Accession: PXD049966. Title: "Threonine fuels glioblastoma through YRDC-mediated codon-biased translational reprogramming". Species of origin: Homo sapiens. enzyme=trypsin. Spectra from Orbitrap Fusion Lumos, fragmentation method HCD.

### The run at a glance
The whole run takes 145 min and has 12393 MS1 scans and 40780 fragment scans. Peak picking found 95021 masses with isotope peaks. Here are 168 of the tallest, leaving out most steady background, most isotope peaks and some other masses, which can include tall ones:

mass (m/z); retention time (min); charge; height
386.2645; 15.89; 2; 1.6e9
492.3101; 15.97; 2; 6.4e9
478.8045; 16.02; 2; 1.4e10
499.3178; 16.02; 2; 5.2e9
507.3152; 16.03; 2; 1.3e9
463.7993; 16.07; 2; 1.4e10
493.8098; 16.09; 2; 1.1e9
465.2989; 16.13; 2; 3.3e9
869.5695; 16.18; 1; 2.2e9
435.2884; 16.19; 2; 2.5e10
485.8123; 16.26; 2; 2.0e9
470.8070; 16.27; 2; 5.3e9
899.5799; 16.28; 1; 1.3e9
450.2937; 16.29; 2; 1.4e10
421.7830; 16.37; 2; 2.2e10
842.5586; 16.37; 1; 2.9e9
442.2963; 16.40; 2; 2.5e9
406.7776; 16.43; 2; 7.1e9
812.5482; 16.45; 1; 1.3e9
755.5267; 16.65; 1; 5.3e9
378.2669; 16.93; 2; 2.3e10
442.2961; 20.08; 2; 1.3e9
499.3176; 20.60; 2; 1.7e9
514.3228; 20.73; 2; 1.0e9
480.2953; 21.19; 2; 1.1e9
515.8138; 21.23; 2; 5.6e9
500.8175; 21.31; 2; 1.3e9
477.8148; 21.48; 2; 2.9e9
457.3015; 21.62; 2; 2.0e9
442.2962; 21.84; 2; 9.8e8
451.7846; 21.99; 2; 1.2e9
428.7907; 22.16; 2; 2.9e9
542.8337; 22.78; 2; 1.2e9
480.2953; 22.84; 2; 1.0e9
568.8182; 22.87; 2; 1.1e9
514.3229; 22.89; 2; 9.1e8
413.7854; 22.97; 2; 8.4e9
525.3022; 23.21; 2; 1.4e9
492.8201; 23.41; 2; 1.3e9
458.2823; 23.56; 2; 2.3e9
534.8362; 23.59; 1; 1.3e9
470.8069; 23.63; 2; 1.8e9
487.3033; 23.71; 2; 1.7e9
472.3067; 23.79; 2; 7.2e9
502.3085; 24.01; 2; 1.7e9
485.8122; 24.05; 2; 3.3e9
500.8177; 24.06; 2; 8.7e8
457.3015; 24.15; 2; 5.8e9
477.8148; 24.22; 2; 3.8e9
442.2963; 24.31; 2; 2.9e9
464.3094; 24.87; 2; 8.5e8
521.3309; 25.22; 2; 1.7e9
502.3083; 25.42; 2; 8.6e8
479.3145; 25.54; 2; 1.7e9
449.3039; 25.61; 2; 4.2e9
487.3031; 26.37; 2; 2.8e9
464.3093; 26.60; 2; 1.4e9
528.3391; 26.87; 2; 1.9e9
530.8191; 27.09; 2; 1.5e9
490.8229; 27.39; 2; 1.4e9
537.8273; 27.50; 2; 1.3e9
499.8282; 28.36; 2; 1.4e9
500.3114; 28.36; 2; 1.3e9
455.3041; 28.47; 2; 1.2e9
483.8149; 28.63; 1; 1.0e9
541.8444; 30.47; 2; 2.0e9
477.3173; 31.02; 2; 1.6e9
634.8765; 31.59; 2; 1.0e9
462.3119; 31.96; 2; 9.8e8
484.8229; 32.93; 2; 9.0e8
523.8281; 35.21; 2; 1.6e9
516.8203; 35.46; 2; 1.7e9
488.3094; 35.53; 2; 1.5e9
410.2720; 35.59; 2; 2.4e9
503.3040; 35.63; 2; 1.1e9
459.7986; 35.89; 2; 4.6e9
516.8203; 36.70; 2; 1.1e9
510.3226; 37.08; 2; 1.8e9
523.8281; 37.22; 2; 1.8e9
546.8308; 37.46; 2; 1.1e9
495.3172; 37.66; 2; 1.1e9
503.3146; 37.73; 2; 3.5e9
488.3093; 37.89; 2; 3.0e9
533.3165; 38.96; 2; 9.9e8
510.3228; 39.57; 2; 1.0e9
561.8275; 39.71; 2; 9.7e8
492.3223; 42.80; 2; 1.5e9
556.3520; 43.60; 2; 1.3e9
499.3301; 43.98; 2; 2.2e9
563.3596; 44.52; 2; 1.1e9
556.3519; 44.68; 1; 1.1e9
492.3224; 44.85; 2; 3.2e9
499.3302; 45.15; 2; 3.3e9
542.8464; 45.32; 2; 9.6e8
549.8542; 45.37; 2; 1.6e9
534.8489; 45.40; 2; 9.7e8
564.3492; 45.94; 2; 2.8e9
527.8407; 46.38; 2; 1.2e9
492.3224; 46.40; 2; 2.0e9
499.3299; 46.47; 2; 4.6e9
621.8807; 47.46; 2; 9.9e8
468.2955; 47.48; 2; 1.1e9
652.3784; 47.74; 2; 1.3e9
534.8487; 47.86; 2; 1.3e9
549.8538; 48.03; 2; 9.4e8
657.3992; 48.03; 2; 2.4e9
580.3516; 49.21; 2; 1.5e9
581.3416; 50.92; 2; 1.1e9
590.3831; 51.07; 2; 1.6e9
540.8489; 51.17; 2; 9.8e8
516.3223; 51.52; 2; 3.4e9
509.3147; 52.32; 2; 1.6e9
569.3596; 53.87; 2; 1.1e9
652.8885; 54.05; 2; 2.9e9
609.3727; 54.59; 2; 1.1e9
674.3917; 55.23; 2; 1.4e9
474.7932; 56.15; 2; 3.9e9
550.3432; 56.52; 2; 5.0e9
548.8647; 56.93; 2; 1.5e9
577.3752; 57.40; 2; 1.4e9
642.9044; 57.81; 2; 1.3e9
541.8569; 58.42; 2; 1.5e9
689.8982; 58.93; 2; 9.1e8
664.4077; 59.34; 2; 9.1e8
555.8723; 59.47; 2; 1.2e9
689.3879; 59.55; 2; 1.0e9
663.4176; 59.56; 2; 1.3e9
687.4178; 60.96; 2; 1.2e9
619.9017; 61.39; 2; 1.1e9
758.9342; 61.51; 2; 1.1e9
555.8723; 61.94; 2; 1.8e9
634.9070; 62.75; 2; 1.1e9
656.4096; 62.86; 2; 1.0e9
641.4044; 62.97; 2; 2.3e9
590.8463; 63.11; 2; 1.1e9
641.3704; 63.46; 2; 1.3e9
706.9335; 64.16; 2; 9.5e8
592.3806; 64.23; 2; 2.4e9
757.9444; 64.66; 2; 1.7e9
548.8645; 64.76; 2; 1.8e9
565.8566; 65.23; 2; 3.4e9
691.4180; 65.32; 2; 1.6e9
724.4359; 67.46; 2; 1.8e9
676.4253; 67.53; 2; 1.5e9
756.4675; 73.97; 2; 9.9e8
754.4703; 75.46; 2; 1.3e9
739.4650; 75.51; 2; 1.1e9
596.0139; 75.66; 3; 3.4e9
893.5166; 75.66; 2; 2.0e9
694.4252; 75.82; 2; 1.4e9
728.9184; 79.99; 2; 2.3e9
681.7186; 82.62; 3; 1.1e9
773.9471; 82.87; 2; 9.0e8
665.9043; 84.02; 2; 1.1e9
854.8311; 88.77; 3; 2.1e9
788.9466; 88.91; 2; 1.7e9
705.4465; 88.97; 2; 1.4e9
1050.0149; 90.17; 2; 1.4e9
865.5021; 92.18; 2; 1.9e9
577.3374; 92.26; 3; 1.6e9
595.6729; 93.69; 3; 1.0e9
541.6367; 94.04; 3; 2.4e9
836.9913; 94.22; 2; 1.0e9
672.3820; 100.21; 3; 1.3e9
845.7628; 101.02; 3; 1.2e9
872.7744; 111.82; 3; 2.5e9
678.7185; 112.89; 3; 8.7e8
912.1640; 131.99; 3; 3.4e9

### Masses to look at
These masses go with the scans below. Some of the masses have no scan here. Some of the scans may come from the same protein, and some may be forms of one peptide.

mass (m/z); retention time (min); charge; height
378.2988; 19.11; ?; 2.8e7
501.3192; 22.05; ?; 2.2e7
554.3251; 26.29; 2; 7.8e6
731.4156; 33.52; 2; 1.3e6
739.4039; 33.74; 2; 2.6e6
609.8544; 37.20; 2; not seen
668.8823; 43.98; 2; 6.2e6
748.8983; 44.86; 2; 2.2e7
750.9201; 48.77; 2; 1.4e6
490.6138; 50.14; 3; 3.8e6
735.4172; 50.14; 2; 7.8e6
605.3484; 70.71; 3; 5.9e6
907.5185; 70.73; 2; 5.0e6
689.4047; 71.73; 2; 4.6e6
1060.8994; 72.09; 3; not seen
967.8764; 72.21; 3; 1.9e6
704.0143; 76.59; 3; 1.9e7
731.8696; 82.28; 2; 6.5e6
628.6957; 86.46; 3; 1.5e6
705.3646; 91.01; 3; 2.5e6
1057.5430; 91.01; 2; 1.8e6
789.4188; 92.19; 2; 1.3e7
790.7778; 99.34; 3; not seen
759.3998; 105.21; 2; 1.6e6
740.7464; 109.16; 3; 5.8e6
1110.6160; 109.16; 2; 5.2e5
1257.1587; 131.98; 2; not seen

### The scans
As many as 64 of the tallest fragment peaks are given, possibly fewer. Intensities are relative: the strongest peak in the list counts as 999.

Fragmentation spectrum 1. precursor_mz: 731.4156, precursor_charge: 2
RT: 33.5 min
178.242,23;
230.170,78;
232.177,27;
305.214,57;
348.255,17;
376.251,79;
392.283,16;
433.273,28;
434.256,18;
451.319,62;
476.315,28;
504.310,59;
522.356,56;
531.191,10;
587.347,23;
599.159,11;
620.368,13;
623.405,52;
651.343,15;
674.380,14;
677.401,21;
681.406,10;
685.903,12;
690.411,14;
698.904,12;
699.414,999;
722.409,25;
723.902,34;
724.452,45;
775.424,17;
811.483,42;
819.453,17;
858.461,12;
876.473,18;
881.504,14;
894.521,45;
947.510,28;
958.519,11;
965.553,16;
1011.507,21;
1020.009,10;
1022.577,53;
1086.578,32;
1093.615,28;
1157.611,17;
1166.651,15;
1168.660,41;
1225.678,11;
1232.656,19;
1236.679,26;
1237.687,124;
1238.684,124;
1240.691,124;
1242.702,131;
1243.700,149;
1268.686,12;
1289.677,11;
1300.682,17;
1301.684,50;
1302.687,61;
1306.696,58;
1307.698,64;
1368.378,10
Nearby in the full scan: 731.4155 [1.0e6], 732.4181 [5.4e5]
Matches:
1) [TMTpro]-AGAM[Oxidation]STTAK[TMTpro], 0.99
Explained peaks: 305.21 -> intact tag | 348.26 -> a1 | 376.25 -> b1 | 433.27 -> b2 | 451.32 -> y1 | 476.32 -> a3 | 504.31 -> b3 | 522.36 -> y2 | 587.35 -> b4-CH4SO | 623.41 -> y3 | 651.34 -> b4 | 674.38 -> b5-CH4SO | 699.41 -> p-CH4SO^2 | 722.41 -> p-H2O^2 | 724.45 -> y4 | 775.42 -> b6-CH4SO | 811.48 -> y5 | 876.47 -> b7-CH4SO | 894.52 -> y6-CH4SO | 947.51 -> b8-CH4SO | 958.52 -> y6 | 965.55 -> y7-CH4SO | 1011.51 -> b8 | 1022.58 -> y8-CH4SO | 1086.58 -> y8

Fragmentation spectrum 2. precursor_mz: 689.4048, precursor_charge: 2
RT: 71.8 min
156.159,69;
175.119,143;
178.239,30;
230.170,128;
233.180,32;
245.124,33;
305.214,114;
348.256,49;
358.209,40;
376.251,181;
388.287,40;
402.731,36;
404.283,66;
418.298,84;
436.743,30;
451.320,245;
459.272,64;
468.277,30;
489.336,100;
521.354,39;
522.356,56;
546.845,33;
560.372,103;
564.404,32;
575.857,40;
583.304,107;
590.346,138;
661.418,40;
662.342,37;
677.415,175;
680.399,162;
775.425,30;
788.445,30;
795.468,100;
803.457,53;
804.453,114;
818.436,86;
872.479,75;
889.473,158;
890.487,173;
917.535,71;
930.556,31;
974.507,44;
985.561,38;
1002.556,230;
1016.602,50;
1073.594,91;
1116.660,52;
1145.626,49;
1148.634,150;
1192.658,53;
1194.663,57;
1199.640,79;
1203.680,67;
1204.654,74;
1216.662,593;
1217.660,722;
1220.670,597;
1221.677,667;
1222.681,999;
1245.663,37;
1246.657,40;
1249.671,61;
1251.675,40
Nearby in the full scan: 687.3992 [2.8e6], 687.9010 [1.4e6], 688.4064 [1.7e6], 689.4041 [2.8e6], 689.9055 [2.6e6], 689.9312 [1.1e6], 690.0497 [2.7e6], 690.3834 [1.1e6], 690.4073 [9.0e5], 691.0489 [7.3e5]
Matches:
1) [TMTpro]-ALAEGGSILSR, 0.99
Explained peaks: 175.12 -> y1 | 245.12 -> y2-NH3 | 305.21 -> intact tag | 348.26 -> a1 | 358.21 -> y3-NH3 | 376.25 -> b1 | 489.34 -> b2 | 560.37 -> b3 | 680.40 -> p-H2O^2 | 803.46 -> b6 | 818.44 -> y8 | 872.48 -> b7-H2O | 889.47 -> y9 | 890.49 -> b7 | 985.56 -> b8-H2O | 1002.56 -> y10 | 1116.66 -> b9 | 1203.68 -> b10

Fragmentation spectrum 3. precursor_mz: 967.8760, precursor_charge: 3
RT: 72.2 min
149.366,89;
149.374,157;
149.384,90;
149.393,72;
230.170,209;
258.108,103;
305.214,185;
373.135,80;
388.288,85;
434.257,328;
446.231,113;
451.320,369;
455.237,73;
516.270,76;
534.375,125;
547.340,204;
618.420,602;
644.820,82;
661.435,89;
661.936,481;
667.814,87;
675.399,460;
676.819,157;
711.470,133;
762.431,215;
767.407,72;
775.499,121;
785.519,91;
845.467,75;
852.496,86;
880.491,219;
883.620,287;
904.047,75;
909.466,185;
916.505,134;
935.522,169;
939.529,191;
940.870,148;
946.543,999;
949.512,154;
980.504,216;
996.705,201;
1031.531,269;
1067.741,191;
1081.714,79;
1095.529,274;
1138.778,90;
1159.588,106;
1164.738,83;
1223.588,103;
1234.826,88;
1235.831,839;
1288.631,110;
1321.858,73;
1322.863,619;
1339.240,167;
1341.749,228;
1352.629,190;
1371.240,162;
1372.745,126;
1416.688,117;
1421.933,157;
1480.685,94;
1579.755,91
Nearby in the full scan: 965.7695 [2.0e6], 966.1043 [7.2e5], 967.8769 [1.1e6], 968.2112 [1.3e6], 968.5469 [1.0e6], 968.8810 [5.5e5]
Matches:
1) [TMTpro]-ELQSM[Oxidation]ADQEQVSPAAIK[TMTpro]K[TMTpro], 0.99
Explained peaks: 258.11 -> int. QE | 305.21 -> intact tag | 373.14 -> int. DQE | 434.26 -> b1 | 451.32 -> y1 | 534.38 -> y4^2 | 547.34 -> b2 | 618.42 -> y6^2 | 661.94 -> y7^2 | 675.40 -> b3 | 711.47 -> y8^2 | 762.43 -> b4 | 775.50 -> y9^2 | 785.52 -> int. PAAIK[TMTpro] | 845.47 -> b5-CH4SO | 883.62 -> y2 | 904.05 -> y11^2 | 909.47 -> b5 | 916.51 -> b6-CH4SO | 946.54 -> p-CH4SO^3 | 980.50 -> b6 | 996.71 -> y3 | 1031.53 -> b7-CH4SO | 1067.74 -> y4 | 1095.53 -> b7 | 1138.78 -> y5 | 1159.59 -> b8-CH4SO | 1223.59 -> b8 | 1235.83 -> y6 | 1288.63 -> b9-CH4SO | 1322.86 -> y7 | 1352.63 -> b9 | 1416.69 -> b10-CH4SO | 1421.93 -> y8 | 1480.69 -> b10 | 1579.76 -> b11

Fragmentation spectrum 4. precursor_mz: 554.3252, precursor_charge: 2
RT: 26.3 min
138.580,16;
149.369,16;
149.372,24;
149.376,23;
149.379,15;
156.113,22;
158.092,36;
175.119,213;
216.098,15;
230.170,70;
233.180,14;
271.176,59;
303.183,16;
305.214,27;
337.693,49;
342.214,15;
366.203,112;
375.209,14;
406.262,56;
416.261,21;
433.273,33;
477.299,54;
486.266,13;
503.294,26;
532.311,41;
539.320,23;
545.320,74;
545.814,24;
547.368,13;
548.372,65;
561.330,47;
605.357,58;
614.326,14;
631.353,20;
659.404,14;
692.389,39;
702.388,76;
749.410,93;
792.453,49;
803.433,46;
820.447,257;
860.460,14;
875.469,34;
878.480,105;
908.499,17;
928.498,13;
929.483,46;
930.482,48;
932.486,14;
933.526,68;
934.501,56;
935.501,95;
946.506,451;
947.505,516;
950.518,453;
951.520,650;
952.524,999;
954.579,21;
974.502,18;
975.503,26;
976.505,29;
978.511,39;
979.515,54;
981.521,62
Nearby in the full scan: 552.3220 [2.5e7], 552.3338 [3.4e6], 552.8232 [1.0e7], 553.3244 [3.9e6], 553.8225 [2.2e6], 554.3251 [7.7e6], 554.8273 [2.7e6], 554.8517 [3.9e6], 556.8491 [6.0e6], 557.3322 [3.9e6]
Matches:
1) [TMTpro]-TAQSGALR, 0.99
Explained peaks: 158.09 -> y1-NH3 | 175.12 -> y1 | 216.10 -> int. SGA | 271.18 -> y2-NH3 | 305.21 -> intact tag | 342.21 -> y3-NH3 | 406.26 -> b1 | 416.26 -> y4 | 477.30 -> b2 | 486.27 -> y5-NH3 | 503.29 -> y5 | 545.32 -> p-H2O^2 | 545.81 -> p-NH3^2 | 605.36 -> b3 | 614.33 -> y6-NH3 | 631.35 -> y6 | 692.39 -> b4 | 702.39 -> y7 | 749.41 -> b5 | 792.45 -> a6 | 820.45 -> b6 | 933.53 -> b7

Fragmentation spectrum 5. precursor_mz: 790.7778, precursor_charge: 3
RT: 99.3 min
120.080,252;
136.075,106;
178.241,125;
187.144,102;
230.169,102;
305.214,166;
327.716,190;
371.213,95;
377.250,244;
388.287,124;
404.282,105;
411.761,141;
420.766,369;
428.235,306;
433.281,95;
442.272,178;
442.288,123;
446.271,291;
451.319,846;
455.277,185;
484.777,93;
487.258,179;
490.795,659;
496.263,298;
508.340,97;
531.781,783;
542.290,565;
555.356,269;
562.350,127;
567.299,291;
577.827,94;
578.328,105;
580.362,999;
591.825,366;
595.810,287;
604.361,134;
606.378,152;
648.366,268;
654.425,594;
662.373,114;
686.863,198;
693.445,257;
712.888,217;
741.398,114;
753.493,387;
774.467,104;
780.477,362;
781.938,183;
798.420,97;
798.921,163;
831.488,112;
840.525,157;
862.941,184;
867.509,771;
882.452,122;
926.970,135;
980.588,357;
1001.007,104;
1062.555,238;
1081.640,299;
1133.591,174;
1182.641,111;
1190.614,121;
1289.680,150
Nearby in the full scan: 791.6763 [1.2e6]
Matches:
1) [TMTpro]-HIVVSC[Trioxidation]AAGVTISSIEK[TMTpro], 0.90
Explained peaks: 305.21 -> intact tag | 327.72 -> b3^2 | 377.25 -> b4^2 | 411.76 -> b5-H2O^2 | 420.77 -> b5^2 | 442.27 -> b1 | 451.32 -> y1 | 487.26 -> b6-H2O^2 | 490.80 -> y6^2 | 496.26 -> b6^2 | 531.78 -> b7^2 | 555.36 -> b2 | 562.35 -> y2-H2O | 567.30 -> b8^2 | 580.36 -> y2 | 595.81 -> b9^2 | 654.43 -> b3 | 686.86 -> b11-H2O^2 | 693.45 -> y3 | 753.49 -> b4 | 780.48 -> y4 | 840.53 -> b5 | 867.51 -> y5 | 980.59 -> y6 | 1062.56 -> b7 | 1081.64 -> y7 | 1133.59 -> b8 | 1190.61 -> b9 | 1289.68 -> b10

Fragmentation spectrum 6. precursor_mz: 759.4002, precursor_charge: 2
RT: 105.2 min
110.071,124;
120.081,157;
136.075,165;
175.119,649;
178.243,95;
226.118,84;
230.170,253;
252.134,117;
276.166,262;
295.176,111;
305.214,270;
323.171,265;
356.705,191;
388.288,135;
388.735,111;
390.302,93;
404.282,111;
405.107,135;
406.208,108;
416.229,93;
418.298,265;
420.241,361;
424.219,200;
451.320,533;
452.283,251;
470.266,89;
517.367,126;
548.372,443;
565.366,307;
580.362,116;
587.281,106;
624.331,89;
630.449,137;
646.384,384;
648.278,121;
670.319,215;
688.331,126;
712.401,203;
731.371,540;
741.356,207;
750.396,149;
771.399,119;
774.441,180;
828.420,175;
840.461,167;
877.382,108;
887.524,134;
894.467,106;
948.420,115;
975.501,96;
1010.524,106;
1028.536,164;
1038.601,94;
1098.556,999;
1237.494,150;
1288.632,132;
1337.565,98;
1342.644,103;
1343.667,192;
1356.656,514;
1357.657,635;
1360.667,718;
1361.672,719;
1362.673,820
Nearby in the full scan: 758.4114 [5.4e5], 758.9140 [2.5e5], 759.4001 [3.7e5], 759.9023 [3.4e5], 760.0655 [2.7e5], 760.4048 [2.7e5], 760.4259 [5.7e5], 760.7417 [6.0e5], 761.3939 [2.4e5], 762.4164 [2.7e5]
Matches:
1) [TMTpro]-DGFFGLSISDR, 0.99
Explained peaks: 120.08 -> imm F | 175.12 -> y1 | 305.21 -> intact tag | 420.24 -> b1 | 624.33 -> b3 | 750.40 -> p-H2O^2 | 771.40 -> b4 | 828.42 -> b5 | 894.47 -> y8 | 1010.52 -> b7-H2O | 1028.54 -> b7 | 1098.56 -> y10 | 1343.67 -> b10

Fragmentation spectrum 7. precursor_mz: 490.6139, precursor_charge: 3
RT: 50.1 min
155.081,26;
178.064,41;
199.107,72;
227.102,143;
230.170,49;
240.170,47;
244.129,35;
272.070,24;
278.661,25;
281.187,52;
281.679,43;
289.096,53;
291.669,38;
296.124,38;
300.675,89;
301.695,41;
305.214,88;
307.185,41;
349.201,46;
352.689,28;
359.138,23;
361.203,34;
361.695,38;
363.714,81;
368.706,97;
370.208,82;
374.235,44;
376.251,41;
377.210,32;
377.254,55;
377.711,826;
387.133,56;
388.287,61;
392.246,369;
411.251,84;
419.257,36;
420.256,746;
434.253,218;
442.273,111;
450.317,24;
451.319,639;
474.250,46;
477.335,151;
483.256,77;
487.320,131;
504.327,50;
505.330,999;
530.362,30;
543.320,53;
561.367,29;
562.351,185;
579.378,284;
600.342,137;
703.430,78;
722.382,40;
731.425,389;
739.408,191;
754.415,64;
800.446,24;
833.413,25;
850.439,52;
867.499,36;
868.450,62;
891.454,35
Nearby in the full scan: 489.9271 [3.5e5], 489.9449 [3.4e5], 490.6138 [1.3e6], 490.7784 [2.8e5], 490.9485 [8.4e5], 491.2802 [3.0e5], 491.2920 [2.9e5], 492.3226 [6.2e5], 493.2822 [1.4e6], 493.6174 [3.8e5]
Matches:
1) [TMTpro]-SIPEC[Carbamidomethyl]QK[TMTpro], 0.99
Explained peaks: 199.11 -> int. PE-CO | 227.10 -> int. PE | 281.68 -> y2-NH3^2 | 289.10 -> int. C[Carbamidomethyl]Q | 305.21 -> intact tag | 361.70 -> y3-NH3^2 | 370.21 -> y3^2 | 387.13 -> int. PEC[Carbamidomethyl] | 392.25 -> b1 | 451.32 -> y1 | 474.25 -> y5-H2O^2 | 477.34 -> a2 | 483.26 -> y5^2 | 487.32 -> b2-H2O | 505.33 -> b2 | 561.37 -> y2-H2O | 562.35 -> y2-NH3 | 579.38 -> y2 | 703.43 -> a4 | 722.38 -> y3-NH3 | 731.43 -> b4 | 739.41 -> y3 | 850.44 -> y4-H2O | 868.45 -> y4 | 891.45 -> b5

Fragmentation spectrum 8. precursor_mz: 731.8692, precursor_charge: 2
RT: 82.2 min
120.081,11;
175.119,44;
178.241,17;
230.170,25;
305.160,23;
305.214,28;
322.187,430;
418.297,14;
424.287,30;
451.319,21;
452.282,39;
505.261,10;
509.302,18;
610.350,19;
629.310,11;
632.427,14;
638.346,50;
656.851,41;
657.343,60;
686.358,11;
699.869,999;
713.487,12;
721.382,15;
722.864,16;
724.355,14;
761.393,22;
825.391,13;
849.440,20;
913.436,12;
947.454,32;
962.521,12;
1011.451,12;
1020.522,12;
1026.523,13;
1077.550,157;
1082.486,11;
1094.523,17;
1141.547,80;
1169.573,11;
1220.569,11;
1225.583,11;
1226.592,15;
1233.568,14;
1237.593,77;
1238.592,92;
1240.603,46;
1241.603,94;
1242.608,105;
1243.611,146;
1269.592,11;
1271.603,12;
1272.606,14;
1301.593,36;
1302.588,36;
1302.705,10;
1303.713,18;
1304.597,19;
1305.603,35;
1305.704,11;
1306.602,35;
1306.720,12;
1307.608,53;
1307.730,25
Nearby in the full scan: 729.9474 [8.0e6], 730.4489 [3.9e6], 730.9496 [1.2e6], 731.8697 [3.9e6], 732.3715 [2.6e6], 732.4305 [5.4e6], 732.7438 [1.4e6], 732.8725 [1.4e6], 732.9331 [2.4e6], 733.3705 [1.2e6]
Matches:
1) [TMTpro]-FGEM[Oxidation]QLDFR, 0.99
Explained peaks: 120.08 -> imm F | 175.12 -> y1 | 305.16 -> y2-NH3 | 305.21 -> intact tag | 322.19 -> y2 | 424.29 -> a1 | 452.28 -> b1 | 509.30 -> b2 | 610.35 -> a3 | 638.35 -> b3 | 699.87 -> p-CH4SO^2 | 721.38 -> b4-CH4SO | 722.86 -> p-H2O^2 | 761.39 -> y6-CH4SO | 825.39 -> y6 | 849.44 -> b5-CH4SO | 913.44 -> b5 | 947.45 -> y8-CH4SO | 962.52 -> b6-CH4SO | 1011.45 -> y8 | 1026.52 -> b6 | 1077.55 -> b7-CH4SO | 1141.55 -> b7

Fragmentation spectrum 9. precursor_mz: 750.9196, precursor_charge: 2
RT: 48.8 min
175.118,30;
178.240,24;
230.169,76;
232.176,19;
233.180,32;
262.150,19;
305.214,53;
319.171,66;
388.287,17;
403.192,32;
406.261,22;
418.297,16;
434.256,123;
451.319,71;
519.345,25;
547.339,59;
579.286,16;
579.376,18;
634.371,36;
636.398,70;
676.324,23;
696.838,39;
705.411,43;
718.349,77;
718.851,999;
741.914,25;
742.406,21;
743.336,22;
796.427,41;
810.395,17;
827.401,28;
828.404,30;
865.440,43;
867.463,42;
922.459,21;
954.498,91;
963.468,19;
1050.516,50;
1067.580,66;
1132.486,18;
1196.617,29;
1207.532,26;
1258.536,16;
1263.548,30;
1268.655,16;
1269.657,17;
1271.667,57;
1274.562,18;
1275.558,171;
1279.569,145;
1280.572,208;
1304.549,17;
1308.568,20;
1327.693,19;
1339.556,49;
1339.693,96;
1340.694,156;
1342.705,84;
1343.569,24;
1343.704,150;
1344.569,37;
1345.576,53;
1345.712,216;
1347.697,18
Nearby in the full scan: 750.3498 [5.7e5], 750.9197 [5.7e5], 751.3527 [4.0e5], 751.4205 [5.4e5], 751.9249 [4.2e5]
Matches:
1) [TMTpro]-ELSAC[Carbamidomethyl]GQK[TMTpro], 0.99
Explained peaks: 305.21 -> intact tag | 406.26 -> a1 | 434.26 -> b1 | 451.32 -> y1 | 519.35 -> a2 | 547.34 -> b2 | 579.38 -> y2 | 634.37 -> b3 | 636.40 -> y3 | 705.41 -> b4 | 741.91 -> p-H2O^2 | 742.41 -> p-NH3^2 | 796.43 -> y4 | 865.44 -> b5 | 867.46 -> y5 | 922.46 -> b6 | 954.50 -> y6 | 1050.52 -> b7 | 1067.58 -> y7

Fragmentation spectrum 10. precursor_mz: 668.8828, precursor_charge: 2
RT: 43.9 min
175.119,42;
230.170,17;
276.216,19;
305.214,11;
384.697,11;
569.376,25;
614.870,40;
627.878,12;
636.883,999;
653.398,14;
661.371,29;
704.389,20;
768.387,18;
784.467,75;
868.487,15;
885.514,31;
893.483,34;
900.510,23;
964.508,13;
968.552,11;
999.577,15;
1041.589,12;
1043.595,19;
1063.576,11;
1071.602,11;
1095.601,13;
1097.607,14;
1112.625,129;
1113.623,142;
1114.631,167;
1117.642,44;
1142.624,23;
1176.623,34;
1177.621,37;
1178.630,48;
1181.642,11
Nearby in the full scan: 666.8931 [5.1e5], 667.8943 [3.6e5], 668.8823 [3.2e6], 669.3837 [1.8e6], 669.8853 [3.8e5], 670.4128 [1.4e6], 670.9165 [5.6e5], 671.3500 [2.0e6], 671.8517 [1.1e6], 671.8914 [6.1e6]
Matches:
1) [TMTpro]-M[Oxidation]TNTPVVVR, 0.90
Explained peaks: 175.12 -> y1 | 305.21 -> intact tag | 569.38 -> y5 | 636.88 -> p-CH4SO^2 | 653.40 -> y6-NH3 | 704.39 -> b4-CH4SO | 768.39 -> b4 | 784.47 -> y7 | 868.49 -> y8-NH3 | 885.51 -> y8 | 900.51 -> b6-CH4SO | 964.51 -> b6 | 999.58 -> b7-CH4SO | 1063.58 -> b7

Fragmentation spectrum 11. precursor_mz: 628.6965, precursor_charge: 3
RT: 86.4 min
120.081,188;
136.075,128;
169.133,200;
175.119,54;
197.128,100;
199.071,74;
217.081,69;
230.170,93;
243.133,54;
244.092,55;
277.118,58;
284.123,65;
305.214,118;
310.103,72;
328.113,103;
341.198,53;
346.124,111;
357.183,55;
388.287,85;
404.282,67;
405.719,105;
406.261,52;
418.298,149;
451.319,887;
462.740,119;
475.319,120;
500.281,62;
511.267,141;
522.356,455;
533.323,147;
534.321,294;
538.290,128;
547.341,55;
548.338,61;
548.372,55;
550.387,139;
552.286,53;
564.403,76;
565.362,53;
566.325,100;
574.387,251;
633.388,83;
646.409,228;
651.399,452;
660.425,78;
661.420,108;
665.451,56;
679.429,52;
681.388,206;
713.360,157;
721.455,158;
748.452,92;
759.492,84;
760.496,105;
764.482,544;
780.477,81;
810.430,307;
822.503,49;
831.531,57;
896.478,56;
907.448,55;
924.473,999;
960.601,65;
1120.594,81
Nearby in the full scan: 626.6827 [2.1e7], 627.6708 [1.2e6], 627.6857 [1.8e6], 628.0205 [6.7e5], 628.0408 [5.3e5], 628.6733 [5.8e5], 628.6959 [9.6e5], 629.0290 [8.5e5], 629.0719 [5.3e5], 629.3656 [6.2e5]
Matches:
1) [TMTpro]-TQFENPVLEAK[TMTpro], 0.99
Explained peaks: 120.08 -> imm F | 169.13 -> int. PV-CO | 197.13 -> int. PV | 243.13 -> int. LE | 244.09 -> int. EN | 277.12 -> int. FE | 305.21 -> intact tag | 406.26 -> b1 | 451.32 -> y1 | 522.36 -> y2 | 534.32 -> b2 | 633.39 -> y3-H2O | 651.40 -> y3 | 681.39 -> b3 | 764.48 -> y4 | 810.43 -> b4 | 896.48 -> a5 | 907.45 -> b5-NH3 | 924.47 -> b5 | 960.60 -> y6 | 1120.59 -> b7

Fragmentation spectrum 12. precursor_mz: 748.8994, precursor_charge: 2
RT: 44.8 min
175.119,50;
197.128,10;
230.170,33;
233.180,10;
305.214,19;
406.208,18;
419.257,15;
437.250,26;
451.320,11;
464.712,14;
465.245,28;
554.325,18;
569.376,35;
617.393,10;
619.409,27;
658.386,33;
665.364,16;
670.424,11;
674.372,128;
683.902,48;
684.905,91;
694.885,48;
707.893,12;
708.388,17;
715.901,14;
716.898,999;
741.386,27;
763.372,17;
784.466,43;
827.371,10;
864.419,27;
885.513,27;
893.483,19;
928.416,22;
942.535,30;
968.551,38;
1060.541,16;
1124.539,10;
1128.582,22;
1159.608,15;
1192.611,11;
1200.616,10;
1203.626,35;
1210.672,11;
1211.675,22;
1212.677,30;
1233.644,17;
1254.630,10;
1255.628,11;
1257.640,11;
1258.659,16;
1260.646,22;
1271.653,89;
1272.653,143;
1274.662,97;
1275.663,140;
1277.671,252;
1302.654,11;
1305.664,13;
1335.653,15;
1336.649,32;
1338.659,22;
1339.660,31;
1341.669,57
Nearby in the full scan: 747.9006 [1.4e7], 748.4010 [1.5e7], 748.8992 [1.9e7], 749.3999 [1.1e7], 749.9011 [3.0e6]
Relative to scan 10, this peptide measures about 160.03 Da heavier. Recurring here: scan 10's y1, y5, y7 and y8. Shifted by that mass: that scan's b4 to 928.42 (b5 here), b6 to 1124.54 (b7 here).
Matches:
1) [TMTpro]-C[Carbamidomethyl]M[Oxidation]TNTPVVVR, 0.90
Explained peaks: 175.12 -> y1 | 305.21 -> intact tag | 437.25 -> a1 | 465.25 -> b1 | 569.38 -> y5 | 670.42 -> y6 | 716.90 -> p-CH4SO^2 | 763.37 -> b4-CH4SO | 784.47 -> y7 | 827.37 -> b4 | 864.42 -> b5-CH4SO | 885.51 -> y8 | 928.42 -> b5 | 968.55 -> y9-CH4SO | 1060.54 -> b7-CH4SO | 1124.54 -> b7 | 1159.61 -> b8-CH4SO

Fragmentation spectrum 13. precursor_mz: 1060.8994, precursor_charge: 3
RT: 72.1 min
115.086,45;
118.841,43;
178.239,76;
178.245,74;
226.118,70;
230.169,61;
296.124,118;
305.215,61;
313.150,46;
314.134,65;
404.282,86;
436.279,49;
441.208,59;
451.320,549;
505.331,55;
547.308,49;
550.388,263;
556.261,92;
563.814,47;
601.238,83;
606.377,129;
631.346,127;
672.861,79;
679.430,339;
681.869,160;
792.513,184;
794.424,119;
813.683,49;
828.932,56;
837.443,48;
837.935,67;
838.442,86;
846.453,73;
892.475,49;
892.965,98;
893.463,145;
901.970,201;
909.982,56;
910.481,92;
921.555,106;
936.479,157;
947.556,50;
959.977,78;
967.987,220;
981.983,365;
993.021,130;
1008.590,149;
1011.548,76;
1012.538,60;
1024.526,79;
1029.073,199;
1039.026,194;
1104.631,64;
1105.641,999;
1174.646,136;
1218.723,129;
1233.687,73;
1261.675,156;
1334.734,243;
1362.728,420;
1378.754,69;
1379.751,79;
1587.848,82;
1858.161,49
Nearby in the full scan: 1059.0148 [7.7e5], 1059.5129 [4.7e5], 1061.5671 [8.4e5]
Matches:
1) [TMTpro]-VRPSTGNSASTPQSQC[Carbamidomethyl]LPSEIEVK[TMTpro], 0.99
Explained peaks: 226.12 -> int. PQ | 296.12 -> int. PSE-H2O | 305.22 -> intact tag | 313.15 -> int. PQS | 314.13 -> int. PSE | 404.28 -> b1 | 441.21 -> int. PQSQ | 451.32 -> y1 | 550.39 -> y2 | 556.26 -> int. PSEIE | 601.24 -> int. PQSQC[Carbamidomethyl] | 631.35 -> b10^2 | 672.86 -> b11-H2O^2 | 679.43 -> y3 | 681.87 -> b11^2 | 792.51 -> y4 | 794.42 -> b13^2 | 828.93 -> b14-H2O^2 | 837.94 -> b14^2 | 838.44 -> b14^2 isotope | 892.97 -> b15-H2O^2 | 893.46 -> b15-NH3^2 | 901.97 -> b15^2 | 909.98 -> y13^2 | 910.48 -> y13^2 isotope | 921.56 -> y5 | 981.98 -> b16^2 | 1008.59 -> y6 | 1105.64 -> y7 | 1174.65 -> b9 | 1218.72 -> y8 | 1233.69 -> a10 | 1261.68 -> b10 | 1334.73 -> a11 | 1362.73 -> b11 | 1378.75 -> y9 | 1379.75 -> y9 isotope | 1587.85 -> b13

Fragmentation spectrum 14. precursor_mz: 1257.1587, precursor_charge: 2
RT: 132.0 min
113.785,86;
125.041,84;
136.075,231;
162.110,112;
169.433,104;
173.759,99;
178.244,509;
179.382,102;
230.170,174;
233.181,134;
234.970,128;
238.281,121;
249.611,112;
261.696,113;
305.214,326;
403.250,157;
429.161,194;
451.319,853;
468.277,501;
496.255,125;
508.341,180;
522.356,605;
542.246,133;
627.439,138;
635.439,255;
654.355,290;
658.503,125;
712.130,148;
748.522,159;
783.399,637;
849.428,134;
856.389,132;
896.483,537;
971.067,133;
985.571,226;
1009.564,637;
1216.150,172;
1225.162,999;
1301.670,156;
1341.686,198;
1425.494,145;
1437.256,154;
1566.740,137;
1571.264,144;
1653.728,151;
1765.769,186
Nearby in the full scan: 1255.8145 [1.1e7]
Matches:
1) [TMTpro]-YWELIYEDSM[Oxidation]DLIAK[TMTpro], 0.99
Explained peaks: 136.08 -> imm Y | 305.21 -> intact tag | 451.32 -> y1 | 468.28 -> b1 | 522.36 -> y2 | 635.44 -> y3 | 654.36 -> b2 | 748.52 -> y4 | 783.40 -> b3 | 896.48 -> b4 | 1009.56 -> b5 | 1225.16 -> p-CH4SO^2 | 1301.67 -> b7 | 1341.69 -> y9

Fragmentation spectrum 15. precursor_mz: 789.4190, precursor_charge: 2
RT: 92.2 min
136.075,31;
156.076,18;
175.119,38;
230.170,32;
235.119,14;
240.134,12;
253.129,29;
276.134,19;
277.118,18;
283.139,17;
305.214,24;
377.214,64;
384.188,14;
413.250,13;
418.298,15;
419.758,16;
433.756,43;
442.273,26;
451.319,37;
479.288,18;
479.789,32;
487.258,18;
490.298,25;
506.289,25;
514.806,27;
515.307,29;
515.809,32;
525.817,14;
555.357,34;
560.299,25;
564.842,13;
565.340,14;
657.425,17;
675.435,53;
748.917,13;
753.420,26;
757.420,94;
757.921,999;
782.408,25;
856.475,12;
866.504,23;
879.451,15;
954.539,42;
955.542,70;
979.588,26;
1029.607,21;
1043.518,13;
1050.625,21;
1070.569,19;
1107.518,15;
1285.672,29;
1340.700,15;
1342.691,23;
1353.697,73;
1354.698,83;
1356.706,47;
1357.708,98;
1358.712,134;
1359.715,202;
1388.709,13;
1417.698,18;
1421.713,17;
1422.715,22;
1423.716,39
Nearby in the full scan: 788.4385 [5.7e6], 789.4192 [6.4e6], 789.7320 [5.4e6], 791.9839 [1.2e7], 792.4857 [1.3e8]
Matches:
1) [TMTpro]-GM[Oxidation]DVYGYLLAR, 0.60
2) [TMTpro]-LDNGGYYITTR selected as M+1, 0.05
Another sequence also explains some of the peaks.
Explained peaks for the first candidate: 136.08 -> imm Y | 175.12 -> y1 | 305.21 -> intact tag | 560.30 -> b3-CH4SO | 757.42 -> p-CH4SO^2 | 879.45 -> b6-CH4SO | 954.54 -> y8

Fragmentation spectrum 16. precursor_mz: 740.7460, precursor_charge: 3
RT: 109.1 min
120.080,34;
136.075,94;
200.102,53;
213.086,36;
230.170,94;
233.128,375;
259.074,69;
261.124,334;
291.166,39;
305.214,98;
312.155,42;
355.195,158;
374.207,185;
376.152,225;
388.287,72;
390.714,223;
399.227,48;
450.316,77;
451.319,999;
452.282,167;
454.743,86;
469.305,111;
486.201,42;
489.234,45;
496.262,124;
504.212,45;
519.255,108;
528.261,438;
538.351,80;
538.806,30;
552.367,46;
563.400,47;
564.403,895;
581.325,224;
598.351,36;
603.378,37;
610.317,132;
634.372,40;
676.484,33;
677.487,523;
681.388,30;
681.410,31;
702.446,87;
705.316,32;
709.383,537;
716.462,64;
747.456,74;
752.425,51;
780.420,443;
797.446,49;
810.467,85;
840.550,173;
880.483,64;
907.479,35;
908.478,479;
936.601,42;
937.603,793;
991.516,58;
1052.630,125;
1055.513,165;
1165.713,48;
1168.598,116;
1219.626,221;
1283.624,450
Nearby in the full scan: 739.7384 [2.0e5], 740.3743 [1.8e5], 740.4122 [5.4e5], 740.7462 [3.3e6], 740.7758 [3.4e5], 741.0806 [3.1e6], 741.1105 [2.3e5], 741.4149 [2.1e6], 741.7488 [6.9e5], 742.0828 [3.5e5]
Matches:
1) [TMTpro]-FEQAQM[Oxidation]LDPYLIK[TMTpro], 0.99
Explained peaks: 120.08 -> imm F | 136.08 -> imm Y | 200.10 -> int. QA | 213.09 -> int. DP | 233.13 -> int. PY-CO | 261.12 -> int. PY | 305.21 -> intact tag | 374.21 -> int. PYL | 376.15 -> int. M[Oxidation]LD | 451.32 -> y1 | 452.28 -> b1 | 469.31 -> y5^2 | 489.23 -> int. LDPY | 504.21 -> int. QM[Oxidation]LD | 564.40 -> y2 | 581.33 -> b2 | 677.49 -> y3 | 681.39 -> a3 | 709.38 -> b3 | 752.43 -> a4 | 780.42 -> b4 | 840.55 -> y4 | 880.48 -> a5 | 908.48 -> b5 | 937.60 -> y5 | 991.52 -> b6-CH4SO | 1052.63 -> y6 | 1055.51 -> b6 | 1165.71 -> y7 | 1168.60 -> b7 | 1219.63 -> b8-CH4SO | 1283.62 -> b8

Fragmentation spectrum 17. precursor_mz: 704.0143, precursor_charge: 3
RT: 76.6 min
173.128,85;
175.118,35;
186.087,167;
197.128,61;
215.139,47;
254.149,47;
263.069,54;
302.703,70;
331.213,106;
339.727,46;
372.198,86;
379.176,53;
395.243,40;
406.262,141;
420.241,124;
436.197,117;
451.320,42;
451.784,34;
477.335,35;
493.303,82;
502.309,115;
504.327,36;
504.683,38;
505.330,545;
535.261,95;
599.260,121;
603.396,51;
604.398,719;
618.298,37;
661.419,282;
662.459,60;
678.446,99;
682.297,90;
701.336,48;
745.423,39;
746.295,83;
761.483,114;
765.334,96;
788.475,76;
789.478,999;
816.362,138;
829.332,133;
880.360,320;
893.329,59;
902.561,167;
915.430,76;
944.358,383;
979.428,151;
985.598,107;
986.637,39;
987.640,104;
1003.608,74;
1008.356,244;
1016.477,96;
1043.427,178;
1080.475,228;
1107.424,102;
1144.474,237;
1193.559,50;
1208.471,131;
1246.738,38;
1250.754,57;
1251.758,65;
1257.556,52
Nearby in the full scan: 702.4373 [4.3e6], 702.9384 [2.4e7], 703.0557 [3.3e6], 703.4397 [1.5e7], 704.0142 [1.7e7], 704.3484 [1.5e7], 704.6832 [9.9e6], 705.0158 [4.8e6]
Matches:
1) [TMTpro]-TVVGQITVDM[Dioxidation]MYGGM[Oxidation]R, 0.50
2) [TMTpro]-TVVGQITVDMM[Dioxidation]YGGM[Oxidation]R, 0.40
The fragments leave the site open.
Explained peaks for the first candidate: 175.12 -> y1 | 186.09 -> int. GQ | 197.13 -> int. IT-H2O | 215.14 -> int. IT | 372.20 -> y4-CH4SO | 379.18 -> y3 | 406.26 -> b1 | 436.20 -> y4 | 477.34 -> a2 | 504.68 -> y8^2 | 505.33 -> b2 | 535.26 -> y5-CH4SO | 599.26 -> y5 | 604.40 -> b3 | 661.42 -> b4 | 761.48 -> a5 | 789.48 -> b5 | 829.33 -> y7-CH4SO | 893.33 -> y7 | 902.56 -> b6 | 944.36 -> y8-CH4SO | 985.60 -> b7-H2O | 1003.61 -> b7 | 1008.36 -> y8 | 1043.43 -> y9-CH4SO | 1107.42 -> y9 | 1144.47 -> y10-CH4SO | 1208.47 -> y10 | 1257.56 -> y11-CH4SO

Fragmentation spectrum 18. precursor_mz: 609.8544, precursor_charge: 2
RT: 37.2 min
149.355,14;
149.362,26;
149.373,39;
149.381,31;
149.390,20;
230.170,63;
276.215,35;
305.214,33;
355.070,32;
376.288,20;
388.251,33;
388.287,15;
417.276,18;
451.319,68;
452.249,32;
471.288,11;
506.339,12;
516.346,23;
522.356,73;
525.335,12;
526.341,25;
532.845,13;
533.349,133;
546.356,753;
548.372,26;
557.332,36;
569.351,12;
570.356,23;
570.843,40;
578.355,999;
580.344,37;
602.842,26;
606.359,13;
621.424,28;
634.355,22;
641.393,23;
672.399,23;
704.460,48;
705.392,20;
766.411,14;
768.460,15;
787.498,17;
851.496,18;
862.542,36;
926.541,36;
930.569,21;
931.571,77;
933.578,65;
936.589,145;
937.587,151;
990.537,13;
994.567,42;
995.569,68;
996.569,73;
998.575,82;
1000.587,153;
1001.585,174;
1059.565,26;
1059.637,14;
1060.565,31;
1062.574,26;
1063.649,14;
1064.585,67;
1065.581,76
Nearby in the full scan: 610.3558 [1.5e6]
Matches: none found

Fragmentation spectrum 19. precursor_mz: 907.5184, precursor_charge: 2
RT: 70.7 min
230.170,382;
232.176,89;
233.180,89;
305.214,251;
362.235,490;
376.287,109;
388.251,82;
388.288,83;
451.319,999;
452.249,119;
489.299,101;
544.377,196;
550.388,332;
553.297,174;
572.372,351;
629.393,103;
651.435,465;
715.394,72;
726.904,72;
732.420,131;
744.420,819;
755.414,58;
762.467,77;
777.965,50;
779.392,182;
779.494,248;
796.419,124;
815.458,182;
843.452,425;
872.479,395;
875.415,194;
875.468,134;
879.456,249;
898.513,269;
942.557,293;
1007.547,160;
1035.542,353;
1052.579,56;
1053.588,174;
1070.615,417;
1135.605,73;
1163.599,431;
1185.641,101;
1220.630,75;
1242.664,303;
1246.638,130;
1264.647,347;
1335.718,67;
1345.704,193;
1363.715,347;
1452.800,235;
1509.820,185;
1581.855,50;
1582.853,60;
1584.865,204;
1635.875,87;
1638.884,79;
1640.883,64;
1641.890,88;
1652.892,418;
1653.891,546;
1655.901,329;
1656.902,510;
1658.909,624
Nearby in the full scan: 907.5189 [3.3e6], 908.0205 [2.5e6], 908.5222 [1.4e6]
Matches:
1) [TMTpro]-GPLGDQYQTVK[TMTpro], 0.99
Explained peaks: 305.21 -> intact tag | 362.24 -> b1 | 451.32 -> y1 | 544.38 -> a3 | 550.39 -> y2 | 572.37 -> b3 | 629.39 -> b4 | 651.44 -> y3 | 726.90 -> y10^2 | 744.42 -> b5 | 762.47 -> y4-NH3 | 779.49 -> y4 | 872.48 -> b6 | 898.51 -> p-H2O^2 | 942.56 -> y5 | 1007.55 -> a7 | 1035.54 -> b7 | 1053.59 -> y6-NH3 | 1070.62 -> y6 | 1135.61 -> a8 | 1163.60 -> b8 | 1185.64 -> y7 | 1242.66 -> y8 | 1246.64 -> b9-H2O | 1264.65 -> b9 | 1335.72 -> a10 | 1345.70 -> b10-H2O | 1363.72 -> b10 | 1452.80 -> y10

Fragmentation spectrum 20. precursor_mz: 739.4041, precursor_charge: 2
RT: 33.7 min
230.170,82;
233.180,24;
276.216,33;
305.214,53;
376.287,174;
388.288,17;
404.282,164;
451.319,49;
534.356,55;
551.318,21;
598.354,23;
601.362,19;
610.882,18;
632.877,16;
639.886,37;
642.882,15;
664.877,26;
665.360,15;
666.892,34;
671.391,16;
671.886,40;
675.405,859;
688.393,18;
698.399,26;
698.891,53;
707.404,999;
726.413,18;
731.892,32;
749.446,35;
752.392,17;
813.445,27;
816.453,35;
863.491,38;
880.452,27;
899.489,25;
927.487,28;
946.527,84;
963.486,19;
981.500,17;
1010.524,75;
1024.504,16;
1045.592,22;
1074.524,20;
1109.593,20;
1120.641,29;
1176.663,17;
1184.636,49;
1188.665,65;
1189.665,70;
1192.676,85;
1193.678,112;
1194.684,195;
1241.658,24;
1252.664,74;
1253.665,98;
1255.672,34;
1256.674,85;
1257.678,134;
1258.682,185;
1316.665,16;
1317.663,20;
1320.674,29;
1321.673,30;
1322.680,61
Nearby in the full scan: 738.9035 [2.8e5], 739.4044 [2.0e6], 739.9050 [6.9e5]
Matches:
1) [TMTpro]-VM[Oxidation]NSQM[Oxidation]K[TMTpro], 0.90
Explained peaks: 305.21 -> intact tag | 376.29 -> a1 | 404.28 -> b1 | 451.32 -> y1 | 534.36 -> y2-CH4SO | 551.32 -> b2 | 598.35 -> y2 | 601.36 -> b3-CH4SO | 665.36 -> b3 | 688.39 -> b4-CH4SO | 707.40 -> p-CH4SO^2 | 726.41 -> y3 | 749.45 -> y4-CH4SO | 752.39 -> b4 | 813.45 -> y4 | 816.45 -> b5-CH4SO | 863.49 -> y5-CH4SO | 880.45 -> b5 | 927.49 -> y5 | 963.49 -> b6-CH4SO | 1010.52 -> y6-CH4SO | 1074.52 -> y6

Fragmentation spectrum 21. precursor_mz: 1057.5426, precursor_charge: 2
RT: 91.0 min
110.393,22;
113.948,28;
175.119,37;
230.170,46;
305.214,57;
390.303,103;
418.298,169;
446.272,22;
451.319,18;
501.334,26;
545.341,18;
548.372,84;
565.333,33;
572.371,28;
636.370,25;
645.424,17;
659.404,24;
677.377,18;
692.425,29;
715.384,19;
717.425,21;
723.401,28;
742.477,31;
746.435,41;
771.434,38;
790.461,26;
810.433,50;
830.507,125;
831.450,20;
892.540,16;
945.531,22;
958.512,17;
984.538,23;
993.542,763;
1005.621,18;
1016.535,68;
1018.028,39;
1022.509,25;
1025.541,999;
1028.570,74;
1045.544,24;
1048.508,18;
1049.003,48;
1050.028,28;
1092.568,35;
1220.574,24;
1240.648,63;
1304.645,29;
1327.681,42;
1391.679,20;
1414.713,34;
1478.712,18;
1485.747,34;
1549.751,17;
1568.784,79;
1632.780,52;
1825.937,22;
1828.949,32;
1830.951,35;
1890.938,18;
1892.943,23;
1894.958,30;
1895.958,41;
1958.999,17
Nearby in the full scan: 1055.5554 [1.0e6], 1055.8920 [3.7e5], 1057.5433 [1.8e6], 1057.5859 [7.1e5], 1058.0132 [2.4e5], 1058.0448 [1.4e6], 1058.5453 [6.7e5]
Matches:
1) [TMTpro]-IM[Oxidation]ASSPDM[Oxidation]DLATVSALR, 0.99
Explained peaks: 175.12 -> y1 | 305.21 -> intact tag | 390.30 -> a1 | 418.30 -> b1 | 446.27 -> y4 | 501.33 -> b2-CH4SO | 545.34 -> y5 | 565.33 -> b2 | 572.37 -> b3-CH4SO | 636.37 -> b3 | 659.40 -> b4-CH4SO | 717.43 -> y7 | 723.40 -> b4 | 746.44 -> b5-CH4SO | 810.43 -> b5 | 830.51 -> y8 | 945.53 -> y9 | 958.51 -> b7-CH4SO | 1022.51 -> b7 | 1025.54 -> p-CH4SO^2 | 1028.57 -> y10-CH4SO | 1092.57 -> y10 | 1220.57 -> b9-CH4SO | 1240.65 -> y12-CH4SO | 1304.65 -> y12 | 1327.68 -> y13-CH4SO | 1391.68 -> y13 | 1414.71 -> y14-CH4SO | 1478.71 -> y14 | 1485.75 -> y15-CH4SO | 1549.75 -> y15 | 1632.78 -> y16-CH4SO

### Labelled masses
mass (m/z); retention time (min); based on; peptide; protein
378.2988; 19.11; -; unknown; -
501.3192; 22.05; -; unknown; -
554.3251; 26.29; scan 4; [TMTpro]-TAQSGALR; TXLNA
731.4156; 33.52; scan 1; [TMTpro]-AGAM[Oxidation]STTAK[TMTpro]; CHMP2B
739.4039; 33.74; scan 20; [TMTpro]-VM[Oxidation]NSQM[Oxidation]K[TMTpro]; CHMP2B
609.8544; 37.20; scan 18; unknown; -
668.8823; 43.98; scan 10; [TMTpro]-M[Oxidation]TNTPVVVR; PYCR1
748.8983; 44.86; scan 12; [TMTpro]-C[Carbamidomethyl]M[Oxidation]TNTPVVVR; PYCR1
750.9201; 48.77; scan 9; [TMTpro]-ELSAC[Carbamidomethyl]GQK[TMTpro]; MAGI2
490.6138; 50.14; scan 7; [TMTpro]-SIPEC[Carbamidomethyl]QK[TMTpro]; CS
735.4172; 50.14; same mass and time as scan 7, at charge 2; [TMTpro]-SIPEC[Carbamidomethyl]QK[TMTpro]; CS
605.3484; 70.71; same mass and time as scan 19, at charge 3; [TMTpro]-GPLGDQYQTVK[TMTpro]; LAMB2
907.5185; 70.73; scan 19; [TMTpro]-GPLGDQYQTVK[TMTpro]; LAMB2
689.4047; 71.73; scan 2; [TMTpro]-ALAEGGSILSR; LAMB2
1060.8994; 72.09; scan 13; [TMTpro]-VRPSTGNSASTPQSQC[Carbamidomethyl]LPSEIEVK[TMTpro]; ANAPC7
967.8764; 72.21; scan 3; [TMTpro]-ELQSM[Oxidation]ADQEQVSPAAIK[TMTpro]K[TMTpro]; PYCR1
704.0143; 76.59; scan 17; [TMTpro]-TVVGQITVDM[Dioxidation]MYGGM[Oxidation]R (site uncertain); CS
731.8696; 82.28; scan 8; [TMTpro]-FGEM[Oxidation]QLDFR; STT3B
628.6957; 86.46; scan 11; [TMTpro]-TQFENPVLEAK[TMTpro]; MAGI2
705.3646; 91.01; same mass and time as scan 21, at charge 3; [TMTpro]-IM[Oxidation]ASSPDM[Oxidation]DLATVSALR; PYCR1
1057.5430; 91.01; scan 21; [TMTpro]-IM[Oxidation]ASSPDM[Oxidation]DLATVSALR; PYCR1
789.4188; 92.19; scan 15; [TMTpro]-GM[Oxidation]DVYGYLLAR (uncertain); ANAPC7, if the peptide is right
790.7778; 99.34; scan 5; [TMTpro]-HIVVSC[Trioxidation]AAGVTISSIEK[TMTpro]; PYCR1
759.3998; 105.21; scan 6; [TMTpro]-DGFFGLSISDR; LAMB2
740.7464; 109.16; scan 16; [TMTpro]-FEQAQM[Oxidation]LDPYLIK[TMTpro]; ANAPC7
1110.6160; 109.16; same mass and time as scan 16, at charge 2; [TMTpro]-FEQAQM[Oxidation]LDPYLIK[TMTpro]; ANAPC7
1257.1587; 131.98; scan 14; [TMTpro]-YWELIYEDSM[Oxidation]DLIAK[TMTpro]; CS

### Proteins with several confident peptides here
- Scans 1 and 20: 2 peptides of Charged multivesicular body protein 2b (CHMP2B, Q9UQN3). These scans cover residues 91-97 and 99-107 of its 213 residues.
- Scans 2, 6 and 19: 3 peptides of Laminin subunit beta-2 (LAMB2, P55268). These scans cover residues 454-464, 1466-1476 and 1704-1714 of its 1798 residues.
- Scans 3, 5, 10, 12 and 21: 5 peptides of Pyrroline-5-carboxylate reductase 1, mitochondrial (PYCR1, P32322). These scans cover residues 30-46, 90-106, 120-129 and 267-284 of its 319 residues.
- Scans 7, 14 and 17: 3 peptides of Citrate synthase, mitochondrial (CS, O75390). These scans cover residues 58-73, 97-103 and 194-208 of its 466 residues.
- Scans 9 and 11: 2 peptides of Membrane-associated guanylate kinase, WW and PDZ domain-containing protein 2 (MAGI2, Q86UL8). These scans cover residues 374-384 and 1299-1306 of its 1455 residues.
- Scans 13 and 16: 2 peptides of Anaphase-promoting complex subunit 7 (ANAPC7, Q9UJX3). These scans cover residues 82-105 and 260-272 of its 565 residues. Scan 15 may belong here too.